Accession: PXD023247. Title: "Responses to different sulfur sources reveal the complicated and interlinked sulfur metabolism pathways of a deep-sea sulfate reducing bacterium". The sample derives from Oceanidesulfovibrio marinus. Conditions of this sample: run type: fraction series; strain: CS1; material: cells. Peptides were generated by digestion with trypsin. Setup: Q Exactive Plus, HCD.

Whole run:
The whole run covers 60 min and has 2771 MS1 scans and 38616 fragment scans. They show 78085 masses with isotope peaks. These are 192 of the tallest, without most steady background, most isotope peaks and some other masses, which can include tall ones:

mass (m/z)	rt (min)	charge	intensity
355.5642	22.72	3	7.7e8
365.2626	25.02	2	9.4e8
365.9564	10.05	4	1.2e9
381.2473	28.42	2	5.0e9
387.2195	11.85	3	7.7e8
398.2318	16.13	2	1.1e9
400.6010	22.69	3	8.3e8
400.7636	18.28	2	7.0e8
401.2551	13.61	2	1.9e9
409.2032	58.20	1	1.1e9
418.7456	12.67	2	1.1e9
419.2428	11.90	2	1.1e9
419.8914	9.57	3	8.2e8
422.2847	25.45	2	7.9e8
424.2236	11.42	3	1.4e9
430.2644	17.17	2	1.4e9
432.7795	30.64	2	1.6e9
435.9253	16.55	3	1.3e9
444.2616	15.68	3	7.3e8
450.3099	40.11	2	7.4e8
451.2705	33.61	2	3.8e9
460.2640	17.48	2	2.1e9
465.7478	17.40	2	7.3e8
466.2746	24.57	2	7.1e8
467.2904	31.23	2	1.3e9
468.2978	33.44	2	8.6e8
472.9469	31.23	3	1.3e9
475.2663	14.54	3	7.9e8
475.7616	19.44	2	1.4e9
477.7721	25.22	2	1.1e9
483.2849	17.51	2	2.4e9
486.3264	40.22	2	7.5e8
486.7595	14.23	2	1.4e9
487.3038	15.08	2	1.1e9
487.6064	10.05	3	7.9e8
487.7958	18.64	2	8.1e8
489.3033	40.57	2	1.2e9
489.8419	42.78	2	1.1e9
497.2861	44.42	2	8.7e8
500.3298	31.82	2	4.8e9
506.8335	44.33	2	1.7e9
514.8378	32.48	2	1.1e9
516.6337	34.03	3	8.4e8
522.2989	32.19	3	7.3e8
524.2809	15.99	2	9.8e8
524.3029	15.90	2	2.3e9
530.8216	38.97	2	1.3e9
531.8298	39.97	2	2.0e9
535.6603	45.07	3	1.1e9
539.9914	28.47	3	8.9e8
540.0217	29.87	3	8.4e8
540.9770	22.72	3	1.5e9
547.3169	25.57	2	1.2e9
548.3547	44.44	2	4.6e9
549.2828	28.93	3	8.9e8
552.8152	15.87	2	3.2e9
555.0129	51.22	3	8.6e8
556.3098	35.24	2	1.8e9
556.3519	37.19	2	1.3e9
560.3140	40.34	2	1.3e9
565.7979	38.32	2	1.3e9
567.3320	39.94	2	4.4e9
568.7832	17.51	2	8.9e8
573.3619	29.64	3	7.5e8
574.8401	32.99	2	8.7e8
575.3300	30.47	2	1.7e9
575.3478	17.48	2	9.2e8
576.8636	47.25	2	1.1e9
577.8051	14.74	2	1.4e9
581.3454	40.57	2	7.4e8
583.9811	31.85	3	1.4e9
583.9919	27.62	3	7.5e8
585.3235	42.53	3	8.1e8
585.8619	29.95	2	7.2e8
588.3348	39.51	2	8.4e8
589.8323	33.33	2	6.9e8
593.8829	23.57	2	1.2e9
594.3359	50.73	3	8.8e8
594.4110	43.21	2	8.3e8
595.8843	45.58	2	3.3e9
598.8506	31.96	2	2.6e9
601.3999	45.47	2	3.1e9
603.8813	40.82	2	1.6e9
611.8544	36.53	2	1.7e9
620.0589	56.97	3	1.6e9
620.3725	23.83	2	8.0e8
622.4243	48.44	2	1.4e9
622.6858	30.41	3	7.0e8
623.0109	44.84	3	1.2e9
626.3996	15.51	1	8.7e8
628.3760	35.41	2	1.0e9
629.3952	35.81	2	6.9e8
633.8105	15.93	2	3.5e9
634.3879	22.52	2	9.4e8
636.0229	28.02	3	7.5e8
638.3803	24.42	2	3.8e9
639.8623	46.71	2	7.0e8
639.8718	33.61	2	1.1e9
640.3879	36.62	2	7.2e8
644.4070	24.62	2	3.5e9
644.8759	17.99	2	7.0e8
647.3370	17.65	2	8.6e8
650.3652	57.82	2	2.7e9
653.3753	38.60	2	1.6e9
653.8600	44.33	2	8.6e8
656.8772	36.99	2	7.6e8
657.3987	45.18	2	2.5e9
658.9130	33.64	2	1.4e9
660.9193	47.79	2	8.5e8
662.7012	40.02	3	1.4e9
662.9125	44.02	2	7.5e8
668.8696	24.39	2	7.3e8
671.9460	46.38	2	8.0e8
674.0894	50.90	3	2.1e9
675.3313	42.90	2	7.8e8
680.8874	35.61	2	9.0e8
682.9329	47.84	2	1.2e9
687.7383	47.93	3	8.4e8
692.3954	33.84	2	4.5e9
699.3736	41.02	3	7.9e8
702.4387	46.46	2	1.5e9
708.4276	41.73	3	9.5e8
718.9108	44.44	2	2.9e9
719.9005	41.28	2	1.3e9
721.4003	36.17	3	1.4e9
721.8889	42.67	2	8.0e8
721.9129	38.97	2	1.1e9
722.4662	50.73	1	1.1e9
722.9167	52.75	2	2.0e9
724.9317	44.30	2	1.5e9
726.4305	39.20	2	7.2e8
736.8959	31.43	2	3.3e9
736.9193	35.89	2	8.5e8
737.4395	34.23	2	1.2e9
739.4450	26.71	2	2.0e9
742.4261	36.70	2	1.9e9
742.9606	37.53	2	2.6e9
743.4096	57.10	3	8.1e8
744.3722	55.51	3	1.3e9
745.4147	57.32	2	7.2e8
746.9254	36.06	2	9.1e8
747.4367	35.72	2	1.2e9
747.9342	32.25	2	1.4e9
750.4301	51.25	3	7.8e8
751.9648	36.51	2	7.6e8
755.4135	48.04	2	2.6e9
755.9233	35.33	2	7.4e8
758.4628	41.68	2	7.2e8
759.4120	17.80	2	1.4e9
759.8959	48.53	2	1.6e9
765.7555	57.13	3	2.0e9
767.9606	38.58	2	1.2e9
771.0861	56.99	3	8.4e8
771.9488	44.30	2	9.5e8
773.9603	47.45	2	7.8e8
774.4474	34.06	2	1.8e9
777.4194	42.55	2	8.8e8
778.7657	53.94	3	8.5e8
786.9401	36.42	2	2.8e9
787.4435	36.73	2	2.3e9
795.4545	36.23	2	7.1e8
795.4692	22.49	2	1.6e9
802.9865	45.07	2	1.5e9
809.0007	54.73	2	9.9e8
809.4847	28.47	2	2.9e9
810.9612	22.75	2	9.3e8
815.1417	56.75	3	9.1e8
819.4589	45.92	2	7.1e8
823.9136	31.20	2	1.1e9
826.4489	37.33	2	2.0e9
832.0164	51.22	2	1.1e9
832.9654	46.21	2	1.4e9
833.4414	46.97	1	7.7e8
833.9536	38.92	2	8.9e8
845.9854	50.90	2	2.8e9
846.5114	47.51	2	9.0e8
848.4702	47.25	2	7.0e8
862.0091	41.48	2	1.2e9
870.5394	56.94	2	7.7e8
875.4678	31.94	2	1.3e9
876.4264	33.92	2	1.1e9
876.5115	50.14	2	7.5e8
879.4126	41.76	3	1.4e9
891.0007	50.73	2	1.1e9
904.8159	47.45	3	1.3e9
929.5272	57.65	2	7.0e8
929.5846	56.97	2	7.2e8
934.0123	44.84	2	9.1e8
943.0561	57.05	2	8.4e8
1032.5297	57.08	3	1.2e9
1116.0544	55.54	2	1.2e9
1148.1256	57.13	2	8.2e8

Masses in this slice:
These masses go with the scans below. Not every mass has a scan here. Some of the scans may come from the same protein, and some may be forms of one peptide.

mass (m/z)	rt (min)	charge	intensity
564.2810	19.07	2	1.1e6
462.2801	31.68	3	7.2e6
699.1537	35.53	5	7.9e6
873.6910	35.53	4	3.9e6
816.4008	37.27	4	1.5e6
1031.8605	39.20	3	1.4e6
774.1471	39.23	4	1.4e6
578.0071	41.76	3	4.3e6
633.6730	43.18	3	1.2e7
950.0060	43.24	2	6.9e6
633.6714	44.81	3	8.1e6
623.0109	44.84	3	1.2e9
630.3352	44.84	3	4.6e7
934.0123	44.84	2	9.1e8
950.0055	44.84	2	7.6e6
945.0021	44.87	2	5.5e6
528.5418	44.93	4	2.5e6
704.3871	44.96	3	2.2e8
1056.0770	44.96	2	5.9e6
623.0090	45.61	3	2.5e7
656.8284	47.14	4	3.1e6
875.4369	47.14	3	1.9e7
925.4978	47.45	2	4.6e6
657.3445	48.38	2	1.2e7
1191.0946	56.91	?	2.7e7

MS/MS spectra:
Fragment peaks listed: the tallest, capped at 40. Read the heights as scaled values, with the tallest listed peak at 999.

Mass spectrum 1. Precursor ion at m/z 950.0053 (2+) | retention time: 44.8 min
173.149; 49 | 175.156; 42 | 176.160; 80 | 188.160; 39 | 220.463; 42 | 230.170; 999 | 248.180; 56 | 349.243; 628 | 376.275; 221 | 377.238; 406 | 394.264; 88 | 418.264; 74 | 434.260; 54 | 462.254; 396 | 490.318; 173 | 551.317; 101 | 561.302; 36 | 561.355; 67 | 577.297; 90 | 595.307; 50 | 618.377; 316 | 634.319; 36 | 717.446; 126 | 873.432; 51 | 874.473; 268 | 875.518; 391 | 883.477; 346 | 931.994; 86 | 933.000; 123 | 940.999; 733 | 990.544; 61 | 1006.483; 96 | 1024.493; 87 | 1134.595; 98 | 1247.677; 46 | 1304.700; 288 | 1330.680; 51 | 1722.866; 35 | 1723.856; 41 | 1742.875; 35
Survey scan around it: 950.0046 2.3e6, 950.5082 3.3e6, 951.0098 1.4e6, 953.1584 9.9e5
Possible peptides:
1) (+229.16)-FW(+31.99)GLGSDGTVGANK(+229.16) | very likely
Source protein: Pyruvate:ferredoxin oxidoreductase (nifJ, A0ABX6NC80)
Marked peaks: tag ion = 230.170; a1 = 349.243; y1 = 376.275; b1 = 377.238; y2 = 490.318; y3 = 561.355; b2-H2O = 577.297; b2 = 595.307; y4 = 618.377; b3-H2O = 634.319; y5 = 717.446; y7 = 875.518; p-H2O^2 = 940.999; y8 = 990.544; b7-H2O = 1006.483; b7 = 1024.493; y10 = 1134.595; y11 = 1247.677; y12 = 1304.700

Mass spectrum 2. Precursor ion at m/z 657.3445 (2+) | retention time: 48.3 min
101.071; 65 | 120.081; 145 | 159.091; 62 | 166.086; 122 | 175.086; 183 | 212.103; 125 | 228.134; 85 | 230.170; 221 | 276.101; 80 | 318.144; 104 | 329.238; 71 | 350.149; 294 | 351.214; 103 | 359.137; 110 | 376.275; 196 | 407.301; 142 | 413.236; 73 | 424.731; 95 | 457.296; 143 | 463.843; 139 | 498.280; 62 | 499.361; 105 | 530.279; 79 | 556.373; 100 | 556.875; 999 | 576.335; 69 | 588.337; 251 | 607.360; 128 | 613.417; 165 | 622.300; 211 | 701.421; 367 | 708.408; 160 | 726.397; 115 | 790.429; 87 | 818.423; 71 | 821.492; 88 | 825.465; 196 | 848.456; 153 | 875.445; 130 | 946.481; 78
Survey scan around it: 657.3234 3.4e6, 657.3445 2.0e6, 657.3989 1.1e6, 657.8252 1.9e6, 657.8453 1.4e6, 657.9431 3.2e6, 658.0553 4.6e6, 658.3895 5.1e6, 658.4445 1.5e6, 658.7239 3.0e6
Possible peptides:
1) (+229.16)-INMIM(+15.99)QTAF | near certain
Source protein: Pyruvate:ferredoxin oxidoreductase (nifJ, A0ABX6NC80)
Marked peaks: imm(Q) = 101.071; imm(F) = 120.081; y1 = 166.086; tag ion = 230.170; b2 = 457.296; b3 = 588.337; b4 = 701.421; b5 = 848.456

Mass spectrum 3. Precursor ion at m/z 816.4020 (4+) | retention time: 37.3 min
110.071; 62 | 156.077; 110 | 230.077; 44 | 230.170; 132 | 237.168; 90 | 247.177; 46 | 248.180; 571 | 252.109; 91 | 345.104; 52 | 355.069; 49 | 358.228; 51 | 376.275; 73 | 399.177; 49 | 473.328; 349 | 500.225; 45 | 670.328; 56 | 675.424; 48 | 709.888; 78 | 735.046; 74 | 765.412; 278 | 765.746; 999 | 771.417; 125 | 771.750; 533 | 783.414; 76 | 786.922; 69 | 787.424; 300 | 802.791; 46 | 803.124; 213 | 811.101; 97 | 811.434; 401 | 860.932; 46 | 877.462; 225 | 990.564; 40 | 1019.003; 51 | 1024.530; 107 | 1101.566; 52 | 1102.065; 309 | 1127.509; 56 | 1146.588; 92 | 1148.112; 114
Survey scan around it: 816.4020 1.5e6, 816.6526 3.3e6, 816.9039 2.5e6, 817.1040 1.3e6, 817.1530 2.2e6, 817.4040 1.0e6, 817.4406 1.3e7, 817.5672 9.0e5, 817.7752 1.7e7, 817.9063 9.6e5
Possible peptides:
1) NHFTIGINDDVTNTSLDYDHSLDTTPK(+229.16) | very likely
Source protein: Pyruvate:ferredoxin oxidoreductase (nifJ, A0ABX6NC80)
Marked peaks: imm(H) = 110.071; tag ion = 230.170; y2^2 = 237.168; b2 = 252.109; int(NDD) = 345.104; y1 = 376.275; b3 = 399.177; y2 = 473.328; b4 = 500.225; b6 = 670.328; y4 = 675.424; b7 = 783.414; y13^2 = 860.932; y7 = 990.564; y16^2 = 1019.003; b10 = 1127.509

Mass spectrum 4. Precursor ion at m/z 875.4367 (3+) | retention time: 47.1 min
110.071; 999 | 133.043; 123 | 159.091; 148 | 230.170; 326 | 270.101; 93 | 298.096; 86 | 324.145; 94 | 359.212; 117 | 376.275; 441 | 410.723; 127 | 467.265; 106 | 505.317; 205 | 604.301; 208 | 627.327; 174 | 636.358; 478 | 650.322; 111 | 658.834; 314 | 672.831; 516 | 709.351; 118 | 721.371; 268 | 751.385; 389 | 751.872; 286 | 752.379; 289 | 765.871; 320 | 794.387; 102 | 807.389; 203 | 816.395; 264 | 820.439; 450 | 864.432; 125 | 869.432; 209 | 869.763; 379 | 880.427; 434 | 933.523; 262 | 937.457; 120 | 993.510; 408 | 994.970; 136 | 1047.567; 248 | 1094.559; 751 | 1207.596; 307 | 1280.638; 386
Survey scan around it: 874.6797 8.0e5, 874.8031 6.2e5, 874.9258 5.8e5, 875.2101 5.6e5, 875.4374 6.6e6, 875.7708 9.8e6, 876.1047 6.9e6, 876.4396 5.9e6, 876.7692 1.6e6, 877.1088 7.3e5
Possible peptides:
1) (+229.16)-EGGTFVLNC(+57.02)HWTLEDMEK(+229.16) | near certain
Source protein: Pyruvate:ferredoxin oxidoreductase (nifJ, A0ABX6NC80)
Marked peaks: imm(H) = 110.071; imm(C(cam)) = 133.043; imm(W) = 159.091; tag ion = 230.170; int(C(+57.02)H-CO) = 270.101; int(C(+57.02)H) = 298.096; int(HW) = 324.145; b1 = 359.212; y1 = 376.275; y2 = 505.317; y3 = 636.358; b10^2 = 672.831; y9^2 = 709.351; b5 = 721.371; y4 = 751.385; b11^2 = 765.871; b12-H2O^2 = 807.389; b12^2 = 816.395; b6 = 820.439; p-H2O^3 = 869.432; p-NH3^3 = 869.763; y5 = 880.427; b7 = 933.523; b14^2 = 937.457; y6 = 993.510; b15^2 = 994.970; b8 = 1047.567; y7 = 1094.559; b9 = 1207.596; y8 = 1280.638

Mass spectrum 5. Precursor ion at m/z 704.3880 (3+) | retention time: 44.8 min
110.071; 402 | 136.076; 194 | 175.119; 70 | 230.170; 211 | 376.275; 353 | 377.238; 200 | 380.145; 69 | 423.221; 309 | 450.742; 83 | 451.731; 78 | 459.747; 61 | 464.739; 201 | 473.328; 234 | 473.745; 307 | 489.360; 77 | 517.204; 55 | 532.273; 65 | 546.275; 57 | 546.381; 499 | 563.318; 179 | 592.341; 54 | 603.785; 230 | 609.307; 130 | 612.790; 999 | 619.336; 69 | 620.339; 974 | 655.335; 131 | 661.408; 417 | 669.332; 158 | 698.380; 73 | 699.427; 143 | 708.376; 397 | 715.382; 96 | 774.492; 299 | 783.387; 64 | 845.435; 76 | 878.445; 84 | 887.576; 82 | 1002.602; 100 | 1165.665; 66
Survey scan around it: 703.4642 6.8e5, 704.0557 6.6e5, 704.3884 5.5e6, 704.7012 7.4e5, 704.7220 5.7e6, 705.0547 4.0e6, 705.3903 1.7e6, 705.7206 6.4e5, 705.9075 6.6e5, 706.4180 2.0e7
Possible peptides:
1) (+229.16)-DTYVHTYDILDGIK(+229.16) | near certain
Source protein: Pyruvate:ferredoxin oxidoreductase (nifJ, A0ABX6NC80)
Marked peaks: imm(H) = 110.071; imm(Y) = 136.076; tag ion = 230.170; y1 = 376.275; int(TYD) = 380.145; b5^2 = 423.221; b6-H2O^2 = 464.739; b6^2 = 473.745; y2 = 489.360; int(HTYD) = 517.204; b7-H2O^2 = 546.275; y3 = 546.381; b8-H2O^2 = 603.785; b3 = 609.307; b8^2 = 612.790; y4 = 661.408; b9^2 = 669.332; p-H2O^3 = 698.380; b4 = 708.376; y5 = 774.492; b11^2 = 783.387; b5 = 845.435; y6 = 887.576; y7 = 1002.602; y8 = 1165.665

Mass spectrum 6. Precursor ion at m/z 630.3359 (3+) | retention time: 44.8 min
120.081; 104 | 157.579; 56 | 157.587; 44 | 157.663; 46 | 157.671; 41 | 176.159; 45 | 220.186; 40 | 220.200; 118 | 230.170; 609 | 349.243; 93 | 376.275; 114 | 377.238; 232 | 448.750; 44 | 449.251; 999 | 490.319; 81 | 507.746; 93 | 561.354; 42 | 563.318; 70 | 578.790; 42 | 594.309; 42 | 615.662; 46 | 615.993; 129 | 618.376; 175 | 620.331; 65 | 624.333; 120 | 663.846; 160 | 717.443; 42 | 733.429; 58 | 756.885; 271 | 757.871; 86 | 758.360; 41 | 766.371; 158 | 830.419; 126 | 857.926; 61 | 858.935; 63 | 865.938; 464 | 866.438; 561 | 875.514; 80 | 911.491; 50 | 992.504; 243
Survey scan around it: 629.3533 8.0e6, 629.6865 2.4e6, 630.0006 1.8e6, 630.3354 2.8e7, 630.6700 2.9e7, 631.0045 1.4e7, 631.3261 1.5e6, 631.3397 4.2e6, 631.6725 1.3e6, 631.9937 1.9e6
Against scan 1, the neutral mass is about 10.01 Da lighter. Recurring here: scan 1's b1, y1, y2, y3, y4, y5 and y7.
Possible peptides:
1) (+229.16)-FWGLGSDGTVGANK(+229.16) with a sodium ion in place of a proton (+21.982 Da) (unlocalised) | very likely
Source protein: Pyruvate:ferredoxin oxidoreductase (nifJ, A0ABX6NC80)
Marked peaks: imm(F) = 120.081; tag ion = 230.170; a1 = 349.243; y1 = 376.275; b1 = 377.238; y2 = 490.319; y3 = 561.354; b2 = 563.318; y10^2 = 578.790; y4 = 618.376; b3 = 620.331; p-H2O^3 = 624.333; y12^2 = 663.846; y5 = 717.443; b4 = 733.429; y13^2 = 756.885; y7 = 875.514

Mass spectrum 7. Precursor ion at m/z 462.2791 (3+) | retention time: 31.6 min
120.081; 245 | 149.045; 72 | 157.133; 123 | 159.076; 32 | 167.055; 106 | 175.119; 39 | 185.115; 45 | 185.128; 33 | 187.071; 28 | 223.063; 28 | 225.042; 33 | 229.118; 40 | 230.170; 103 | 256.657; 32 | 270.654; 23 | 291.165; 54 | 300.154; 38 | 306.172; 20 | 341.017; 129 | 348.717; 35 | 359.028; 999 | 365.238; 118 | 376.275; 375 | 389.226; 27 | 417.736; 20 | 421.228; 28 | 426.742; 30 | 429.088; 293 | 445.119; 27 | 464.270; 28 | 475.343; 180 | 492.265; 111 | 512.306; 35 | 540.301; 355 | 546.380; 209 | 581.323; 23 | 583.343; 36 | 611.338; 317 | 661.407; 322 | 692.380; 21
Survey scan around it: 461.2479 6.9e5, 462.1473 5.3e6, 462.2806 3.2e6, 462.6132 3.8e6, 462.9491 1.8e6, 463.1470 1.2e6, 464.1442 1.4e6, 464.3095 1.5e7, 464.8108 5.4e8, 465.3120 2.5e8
Possible peptides:
1) (+229.16)-FYAIDAVK(+229.16) | near certain
Source protein: Pyruvate:ferredoxin oxidoreductase (nifJ, A0ABX6NC80)
Marked peaks: imm(F) = 120.081; int(AI-CO) = 157.133; int(DA-CO) = 159.076; int(AI) = 185.128; int(DA) = 187.071; int(ID) = 229.118; tag ion = 230.170; int(AID) = 300.154; y1 = 376.275; y2 = 475.343; a2 = 512.306; b2 = 540.301; y3 = 546.380; a3 = 583.343; b3 = 611.338; y4 = 661.407

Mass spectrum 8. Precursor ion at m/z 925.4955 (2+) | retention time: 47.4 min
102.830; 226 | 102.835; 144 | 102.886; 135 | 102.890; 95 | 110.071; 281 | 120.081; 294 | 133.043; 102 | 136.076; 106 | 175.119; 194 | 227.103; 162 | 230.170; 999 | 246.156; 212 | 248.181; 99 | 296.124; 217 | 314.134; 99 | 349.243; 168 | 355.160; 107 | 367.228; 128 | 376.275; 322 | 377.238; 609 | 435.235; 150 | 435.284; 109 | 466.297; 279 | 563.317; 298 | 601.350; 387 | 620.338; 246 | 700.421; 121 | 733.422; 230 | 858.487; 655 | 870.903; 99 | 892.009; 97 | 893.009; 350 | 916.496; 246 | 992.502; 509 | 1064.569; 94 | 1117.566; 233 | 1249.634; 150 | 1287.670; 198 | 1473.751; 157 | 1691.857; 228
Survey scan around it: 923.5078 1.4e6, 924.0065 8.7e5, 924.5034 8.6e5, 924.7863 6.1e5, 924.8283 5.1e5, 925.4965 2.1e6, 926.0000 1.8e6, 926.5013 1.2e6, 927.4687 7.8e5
Compared with scan 6, the neutral mass is about 39.01 Da lighter. Recurring here: scan 6's b1, b2, b3, b4 and y1.
Possible peptides:
1) (+229.16)-FWGLGSDGTVGAN(-17.03)K(+229.16) | likely
Source protein: Pyruvate:ferredoxin oxidoreductase (nifJ, A0ABX6NC80), if the peptide is right
Marked peaks: imm(F) = 120.081; tag ion = 230.170; a1 = 349.243; y1 = 376.275; b1 = 377.238; b2 = 563.317; y4 = 601.350; b3 = 620.338; y5 = 700.421; b4 = 733.422; y7 = 858.487; p-H2O^2 = 916.496; b7 = 992.502; y10 = 1117.566; b10 = 1249.634; y12 = 1287.670; y13 = 1473.751

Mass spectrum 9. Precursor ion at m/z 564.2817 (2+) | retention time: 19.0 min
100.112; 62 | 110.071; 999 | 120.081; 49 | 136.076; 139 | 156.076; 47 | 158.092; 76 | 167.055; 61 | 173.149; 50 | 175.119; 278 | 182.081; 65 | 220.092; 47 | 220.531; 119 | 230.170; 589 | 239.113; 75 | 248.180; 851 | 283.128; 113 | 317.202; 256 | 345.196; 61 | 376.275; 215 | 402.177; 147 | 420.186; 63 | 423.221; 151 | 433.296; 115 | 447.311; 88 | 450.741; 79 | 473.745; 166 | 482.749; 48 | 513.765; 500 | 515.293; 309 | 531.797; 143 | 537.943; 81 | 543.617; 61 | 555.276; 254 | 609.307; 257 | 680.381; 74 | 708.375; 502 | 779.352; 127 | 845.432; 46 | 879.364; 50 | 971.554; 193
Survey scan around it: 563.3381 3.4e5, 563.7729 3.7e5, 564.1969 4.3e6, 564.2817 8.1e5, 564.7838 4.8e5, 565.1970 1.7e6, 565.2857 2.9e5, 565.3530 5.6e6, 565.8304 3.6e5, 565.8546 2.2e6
Compared with scan 5, the neutral mass is about 983.59 Da lighter. The peaks in common include scan 5's b3, b4, b5, b5^2 and b6^2.
Possible peptides:
1) (+229.16)-DTYVHTY | very likely
Source protein: Pyruvate:ferredoxin oxidoreductase (nifJ, A0ABX6NC80)
Marked peaks: imm(H) = 110.071; imm(Y) = 136.076; y1 = 182.081; tag ion = 230.170; int(HT) = 239.113; y2 = 283.128; a1 = 317.202; b1 = 345.196; y3-H2O = 402.177; y3 = 420.186; b5^2 = 423.221; b6^2 = 473.745; p-H2O^2 = 555.276; b3 = 609.307; a4 = 680.381; b4 = 708.375; b5 = 845.432

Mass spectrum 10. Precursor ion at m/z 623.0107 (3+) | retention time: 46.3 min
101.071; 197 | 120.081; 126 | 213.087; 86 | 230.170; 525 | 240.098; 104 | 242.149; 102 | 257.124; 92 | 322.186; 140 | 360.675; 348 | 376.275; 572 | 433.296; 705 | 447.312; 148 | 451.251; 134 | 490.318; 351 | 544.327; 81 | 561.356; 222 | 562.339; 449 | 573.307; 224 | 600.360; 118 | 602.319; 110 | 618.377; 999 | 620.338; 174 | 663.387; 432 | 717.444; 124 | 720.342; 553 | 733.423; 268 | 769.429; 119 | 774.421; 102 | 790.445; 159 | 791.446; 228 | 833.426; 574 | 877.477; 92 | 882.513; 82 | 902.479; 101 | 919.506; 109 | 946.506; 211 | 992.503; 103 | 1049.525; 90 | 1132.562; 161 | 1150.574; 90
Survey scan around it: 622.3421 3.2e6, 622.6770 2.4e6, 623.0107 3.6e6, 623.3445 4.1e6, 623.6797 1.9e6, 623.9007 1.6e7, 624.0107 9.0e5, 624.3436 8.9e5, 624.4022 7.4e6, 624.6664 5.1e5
Relative to scan 6, this peptide measures about 21.98 Da lighter. Recurring here: scan 6's b3, b4, y1, y2, y3, y4 and y5.
Possible peptides:
1) (+229.16)-FWGLGSDGTVGANK(+229.16) | near certain
Source protein: Pyruvate:ferredoxin oxidoreductase (nifJ, A0ABX6NC80)
Marked peaks: imm(F) = 120.081; tag ion = 230.170; y1 = 376.275; y2 = 490.318; y3-NH3 = 544.327; y3 = 561.356; y4 = 618.377; b3 = 620.338; y5 = 717.444; b4 = 733.423; b5 = 790.445; b6 = 877.477; b7 = 992.503; b8 = 1049.525; b9-H2O = 1132.562; b9 = 1150.574

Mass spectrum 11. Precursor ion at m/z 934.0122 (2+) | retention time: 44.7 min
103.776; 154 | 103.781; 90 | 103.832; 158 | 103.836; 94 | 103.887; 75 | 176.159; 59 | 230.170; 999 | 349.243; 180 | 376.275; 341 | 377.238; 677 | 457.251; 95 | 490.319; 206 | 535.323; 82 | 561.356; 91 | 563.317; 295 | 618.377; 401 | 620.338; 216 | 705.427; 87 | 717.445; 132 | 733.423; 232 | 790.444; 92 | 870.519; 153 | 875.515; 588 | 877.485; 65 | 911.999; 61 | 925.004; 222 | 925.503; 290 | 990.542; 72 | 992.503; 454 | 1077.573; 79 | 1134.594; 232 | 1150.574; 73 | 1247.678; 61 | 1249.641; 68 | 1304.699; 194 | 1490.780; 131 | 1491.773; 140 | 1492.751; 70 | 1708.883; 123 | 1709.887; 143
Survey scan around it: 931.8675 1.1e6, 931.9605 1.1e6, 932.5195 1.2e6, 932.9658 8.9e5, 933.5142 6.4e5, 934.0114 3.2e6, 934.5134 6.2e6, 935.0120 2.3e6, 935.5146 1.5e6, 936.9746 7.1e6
The same neutral mass as scan 10, at another charge, but 2 min earlier. Shared peaks include scan 10's b5, b7, b9, y1, y2, y3, y4 and y5.
Possible peptides:
1) (+229.16)-FWGLGSDGTVGANK(+229.16) | near certain
Source protein: Pyruvate:ferredoxin oxidoreductase (nifJ, A0ABX6NC80)
Marked peaks: tag ion = 230.170; a1 = 349.243; y1 = 376.275; b1 = 377.238; y2 = 490.319; a2 = 535.323; y3 = 561.356; b2 = 563.317; y4 = 618.377; b3 = 620.338; a4 = 705.427; y5 = 717.445; b4 = 733.423; b5 = 790.444; y7 = 875.515; p-H2O^2 = 925.004; p-NH3^2 = 925.503; y8 = 990.542; b7 = 992.503; y9 = 1077.573; y10 = 1134.594; b9 = 1150.574; y11 = 1247.678; b10 = 1249.641; y12 = 1304.699; y13 = 1490.780; y13 isotope = 1491.773

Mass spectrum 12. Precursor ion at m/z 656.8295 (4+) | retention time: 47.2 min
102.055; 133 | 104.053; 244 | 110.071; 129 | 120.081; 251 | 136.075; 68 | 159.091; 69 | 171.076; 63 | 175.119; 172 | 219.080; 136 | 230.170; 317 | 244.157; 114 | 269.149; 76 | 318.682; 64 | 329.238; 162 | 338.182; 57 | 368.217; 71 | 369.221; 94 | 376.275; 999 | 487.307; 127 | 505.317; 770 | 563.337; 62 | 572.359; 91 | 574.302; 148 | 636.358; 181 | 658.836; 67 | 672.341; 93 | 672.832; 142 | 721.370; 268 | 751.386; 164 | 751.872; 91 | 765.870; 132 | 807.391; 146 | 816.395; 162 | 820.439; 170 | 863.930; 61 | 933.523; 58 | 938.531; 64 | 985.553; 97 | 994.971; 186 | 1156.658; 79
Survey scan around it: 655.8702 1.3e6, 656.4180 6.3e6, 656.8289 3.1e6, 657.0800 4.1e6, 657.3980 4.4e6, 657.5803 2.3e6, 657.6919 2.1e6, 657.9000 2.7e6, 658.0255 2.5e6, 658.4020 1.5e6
Same neutral mass as scan 4, in a different charge state and at about the same time. The peaks in common include scan 4's b10^2, b11^2, b12^2, b15^2, y1, y2, y3 and y4.
Possible peptides:
1) (+229.16)-EGGTFVLNC(+57.02)HWTLEDMEK(+229.16) | near certain
Source protein: Pyruvate:ferredoxin oxidoreductase (nifJ, A0ABX6NC80)
Marked peaks: imm(E) = 102.055; imm(M) = 104.053; imm(H) = 110.071; imm(F) = 120.081; imm(W) = 159.091; tag ion = 230.170; y2-H2O^2 = 244.157; y3^2 = 318.682; y1 = 376.275; y2-H2O = 487.307; y2 = 505.317; b4 = 574.302; y3 = 636.358; b10^2 = 672.832; b5 = 721.370; y4 = 751.386; b11^2 = 765.870; b12-H2O^2 = 807.391; b12^2 = 816.395; b6 = 820.439; b13-H2O^2 = 863.930; b7 = 933.523; b15^2 = 994.971

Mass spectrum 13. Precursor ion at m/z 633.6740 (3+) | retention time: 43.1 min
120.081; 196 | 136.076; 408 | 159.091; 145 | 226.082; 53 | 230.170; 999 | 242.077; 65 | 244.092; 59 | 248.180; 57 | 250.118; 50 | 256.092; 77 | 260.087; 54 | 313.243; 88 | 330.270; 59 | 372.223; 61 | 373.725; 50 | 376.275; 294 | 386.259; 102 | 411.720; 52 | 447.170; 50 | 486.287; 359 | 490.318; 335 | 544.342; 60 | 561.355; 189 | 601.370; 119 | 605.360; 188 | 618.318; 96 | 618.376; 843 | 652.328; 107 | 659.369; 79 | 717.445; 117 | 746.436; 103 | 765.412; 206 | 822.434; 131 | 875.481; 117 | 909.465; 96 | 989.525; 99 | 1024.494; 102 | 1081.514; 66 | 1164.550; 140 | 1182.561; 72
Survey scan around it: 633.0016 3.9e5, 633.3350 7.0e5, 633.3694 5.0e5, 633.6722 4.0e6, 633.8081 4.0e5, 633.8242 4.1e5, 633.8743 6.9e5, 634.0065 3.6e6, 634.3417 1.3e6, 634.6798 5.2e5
The same neutral mass as scan 1, at another charge, but 2 min earlier. The peaks in common include scan 1's b7, y1, y2, y3, y4 and y5.
Possible peptides:
1) (+229.16)-FW(+31.99)GLGSDGTVGANK(+229.16) | very likely
Source protein: Pyruvate:ferredoxin oxidoreductase (nifJ, A0ABX6NC80)
Marked peaks: imm(F) = 120.081; imm(W) = 159.091; tag ion = 230.170; int(GSD-H2O) = 242.077; int(GSD) = 260.087; y1 = 376.275; y2 = 490.318; y3 = 561.355; y4 = 618.376; b3 = 652.328; y5 = 717.445; b4 = 765.412; b5 = 822.434; b6 = 909.465; b7 = 1024.494; b8 = 1081.514; b9-H2O = 1164.550; b9 = 1182.561

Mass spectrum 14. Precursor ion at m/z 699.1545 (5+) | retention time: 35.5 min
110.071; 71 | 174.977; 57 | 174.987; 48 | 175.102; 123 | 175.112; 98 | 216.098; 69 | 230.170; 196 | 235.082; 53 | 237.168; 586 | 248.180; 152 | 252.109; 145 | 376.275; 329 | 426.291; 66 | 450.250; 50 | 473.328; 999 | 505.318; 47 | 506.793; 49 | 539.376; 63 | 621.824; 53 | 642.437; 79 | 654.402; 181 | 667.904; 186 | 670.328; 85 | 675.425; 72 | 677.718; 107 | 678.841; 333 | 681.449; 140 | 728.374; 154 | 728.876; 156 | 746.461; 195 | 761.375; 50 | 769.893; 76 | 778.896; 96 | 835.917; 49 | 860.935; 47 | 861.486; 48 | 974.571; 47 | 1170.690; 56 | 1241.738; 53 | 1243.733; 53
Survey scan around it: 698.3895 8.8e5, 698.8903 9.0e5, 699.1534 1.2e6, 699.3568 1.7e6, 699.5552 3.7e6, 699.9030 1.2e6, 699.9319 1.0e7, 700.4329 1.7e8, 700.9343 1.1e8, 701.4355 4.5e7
Relative to scan 3, this peptide measures about 229.16 Da heavier. Shared peaks include scan 3's y1, y2, y2^2, y4 and y13^2.
Possible peptides:
1) (+229.16)-NHFTIGINDDVTNTSLDYDHSLDTTPK(+229.16) | very likely
Source protein: Pyruvate:ferredoxin oxidoreductase (nifJ, A0ABX6NC80)
Marked peaks: imm(H) = 110.071; int(TN) = 216.098; tag ion = 230.170; y2^2 = 237.168; y1 = 376.275; b6^2 = 450.250; y2 = 473.328; b7^2 = 506.793; y9^2 = 621.824; b10-NH3^2 = 670.328; y4 = 675.425; b10^2 = 678.841; b11^2 = 728.374; b11^2 isotope = 728.876; b12-H2O^2 = 769.893; b12^2 = 778.896; b13^2 = 835.917; y13^2 = 860.935

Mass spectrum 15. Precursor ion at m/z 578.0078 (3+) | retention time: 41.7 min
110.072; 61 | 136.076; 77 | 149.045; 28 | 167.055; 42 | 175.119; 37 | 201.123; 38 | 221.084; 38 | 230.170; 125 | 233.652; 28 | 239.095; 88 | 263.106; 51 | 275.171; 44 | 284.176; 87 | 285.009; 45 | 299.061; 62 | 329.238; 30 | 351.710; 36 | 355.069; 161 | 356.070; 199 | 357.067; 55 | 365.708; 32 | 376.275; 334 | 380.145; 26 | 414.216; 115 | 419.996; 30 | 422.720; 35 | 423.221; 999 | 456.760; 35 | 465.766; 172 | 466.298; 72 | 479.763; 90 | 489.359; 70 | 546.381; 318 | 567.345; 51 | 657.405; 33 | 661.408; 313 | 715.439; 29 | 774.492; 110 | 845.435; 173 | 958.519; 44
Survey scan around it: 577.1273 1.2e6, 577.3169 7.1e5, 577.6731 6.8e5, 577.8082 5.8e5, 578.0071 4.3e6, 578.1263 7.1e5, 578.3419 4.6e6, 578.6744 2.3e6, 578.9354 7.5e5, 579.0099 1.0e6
Relative to scan 5, this peptide measures about 379.14 Da lighter. The peaks in common include scan 5's y1, y2, y3, y4 and y5. Moved by the same mass, divided by the ion's charge: that scan's b4 to 329.238 (b1 here), b5 to 466.298 (b2 here), b5^2 to 233.652 (b2^2 here), b6^2 to 284.176 (b3^2 here), b8^2 to 423.221 (b5^2 here).
Possible peptides:
1) (+229.16)-VHTYDILDGIK(+229.16) | near certain
Source protein: Pyruvate:ferredoxin oxidoreductase (nifJ, A0ABX6NC80)
Marked peaks: imm(H) = 110.072; imm(Y) = 136.076; tag ion = 230.170; b2^2 = 233.652; b3-H2O^2 = 275.171; b3^2 = 284.176; b1 = 329.238; b4^2 = 365.708; y1 = 376.275; int(TYD) = 380.145; b5-H2O^2 = 414.216; b5^2 = 423.221; b2 = 466.298; b6^2 = 479.763; y2 = 489.359; y3 = 546.381; b3 = 567.345; y4 = 661.408; y5 = 774.492; b5 = 845.435; b6 = 958.519

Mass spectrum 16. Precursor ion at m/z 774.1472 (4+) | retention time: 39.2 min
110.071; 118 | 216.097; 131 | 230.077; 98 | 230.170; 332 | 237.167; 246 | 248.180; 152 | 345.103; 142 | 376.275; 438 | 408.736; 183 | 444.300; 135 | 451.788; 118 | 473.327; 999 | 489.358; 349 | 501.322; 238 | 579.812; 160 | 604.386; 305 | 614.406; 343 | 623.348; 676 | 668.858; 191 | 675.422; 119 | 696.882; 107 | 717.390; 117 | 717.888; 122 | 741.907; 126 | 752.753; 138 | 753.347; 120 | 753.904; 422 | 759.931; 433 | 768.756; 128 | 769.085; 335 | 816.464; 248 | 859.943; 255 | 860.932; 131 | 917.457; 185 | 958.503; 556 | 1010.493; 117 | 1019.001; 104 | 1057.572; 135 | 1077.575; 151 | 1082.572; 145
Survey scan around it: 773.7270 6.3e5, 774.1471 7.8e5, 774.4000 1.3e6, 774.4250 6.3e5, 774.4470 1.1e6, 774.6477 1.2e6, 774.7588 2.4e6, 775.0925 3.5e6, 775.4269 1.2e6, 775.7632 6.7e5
Against scan 3, this peptide measures about 169.02 Da lighter. Shared peaks include scan 3's y1, y2, y2^2, y4, y13^2 and y16^2. Shifted by that mass: scan 3's b7 to 614.406 (b4 here), b10 to 958.503 (b7 here).
Possible peptides:
1) (+229.16)-TIGINDDVTNTSLDYDHSLDTTPK(+229.16) | very likely
Source protein: Pyruvate:ferredoxin oxidoreductase (nifJ, A0ABX6NC80)
Marked peaks: imm(H) = 110.071; tag ion = 230.170; y2^2 = 237.167; int(NDD) = 345.103; y1 = 376.275; b2 = 444.300; y2 = 473.327; b3 = 501.322; b4 = 614.406; y4 = 675.422; y13^2 = 860.932; b7 = 958.503; y16-NH3^2 = 1010.493; y16^2 = 1019.001; b8 = 1057.572

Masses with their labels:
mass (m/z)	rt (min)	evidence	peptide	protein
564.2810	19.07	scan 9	(+229.16)-DTYVHTY	nifJ
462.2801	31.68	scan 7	(+229.16)-FYAIDAVK(+229.16)	nifJ
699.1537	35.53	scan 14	(+229.16)-NHFTIGINDDVTNTSLDYDHSLDTTPK(+229.16)	nifJ
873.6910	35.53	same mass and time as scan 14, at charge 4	(+229.16)-NHFTIGINDDVTNTSLDYDHSLDTTPK(+229.16)	nifJ
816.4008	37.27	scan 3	NHFTIGINDDVTNTSLDYDHSLDTTPK(+229.16)	nifJ
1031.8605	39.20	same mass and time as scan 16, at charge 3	(+229.16)-TIGINDDVTNTSLDYDHSLDTTPK(+229.16)	nifJ
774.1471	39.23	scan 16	(+229.16)-TIGINDDVTNTSLDYDHSLDTTPK(+229.16)	nifJ
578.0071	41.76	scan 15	(+229.16)-VHTYDILDGIK(+229.16)	nifJ
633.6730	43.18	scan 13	(+229.16)-FW(+31.99)GLGSDGTVGANK(+229.16)	nifJ
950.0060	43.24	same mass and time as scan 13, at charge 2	(+229.16)-FW(+31.99)GLGSDGTVGANK(+229.16)	nifJ
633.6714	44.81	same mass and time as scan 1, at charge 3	(+229.16)-FW(+31.99)GLGSDGTVGANK(+229.16)	nifJ
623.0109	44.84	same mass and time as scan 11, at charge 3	(+229.16)-FWGLGSDGTVGANK(+229.16)	nifJ
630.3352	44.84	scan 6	(+229.16)-FWGLGSDGTVGANK(+229.16), carrying a sodium ion in place of a proton (+21.982 Da) at an undetermined site	nifJ
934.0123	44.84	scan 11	(+229.16)-FWGLGSDGTVGANK(+229.16)	nifJ
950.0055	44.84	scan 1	(+229.16)-FW(+31.99)GLGSDGTVGANK(+229.16)	nifJ
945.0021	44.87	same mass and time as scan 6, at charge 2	(+229.16)-FWGLGSDGTVGANK(+229.16) + a sodium ion in place of a proton (+21.982 Da) (site open)	nifJ
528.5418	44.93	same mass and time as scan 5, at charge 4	(+229.16)-DTYVHTYDILDGIK(+229.16)	nifJ
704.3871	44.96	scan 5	(+229.16)-DTYVHTYDILDGIK(+229.16)	nifJ
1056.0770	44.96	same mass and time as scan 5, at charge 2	(+229.16)-DTYVHTYDILDGIK(+229.16)	nifJ
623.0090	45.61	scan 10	(+229.16)-FWGLGSDGTVGANK(+229.16)	nifJ
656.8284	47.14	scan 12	(+229.16)-EGGTFVLNC(+57.02)HWTLEDMEK(+229.16)	nifJ
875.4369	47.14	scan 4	(+229.16)-EGGTFVLNC(+57.02)HWTLEDMEK(+229.16)	nifJ
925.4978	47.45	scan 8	(+229.16)-FWGLGSDGTVGAN(-17.03)K(+229.16) (uncertain)	nifJ, if the peptide is right
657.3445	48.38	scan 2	(+229.16)-INMIM(+15.99)QTAF	nifJ
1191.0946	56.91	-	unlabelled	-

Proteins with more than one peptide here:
- Scans 1, 2, 3, 4, 5, 6, 7, 9, 10, 11, 12, 13, 14, 15 and 16: 9 peptides of Pyruvate:ferredoxin oxidoreductase (nifJ, A0ABX6NC80). These scans cover residues 387-413, 420-433, 490-521, 538-545 and 556-564 of its 1219 residues. Scan 8 may belong here too.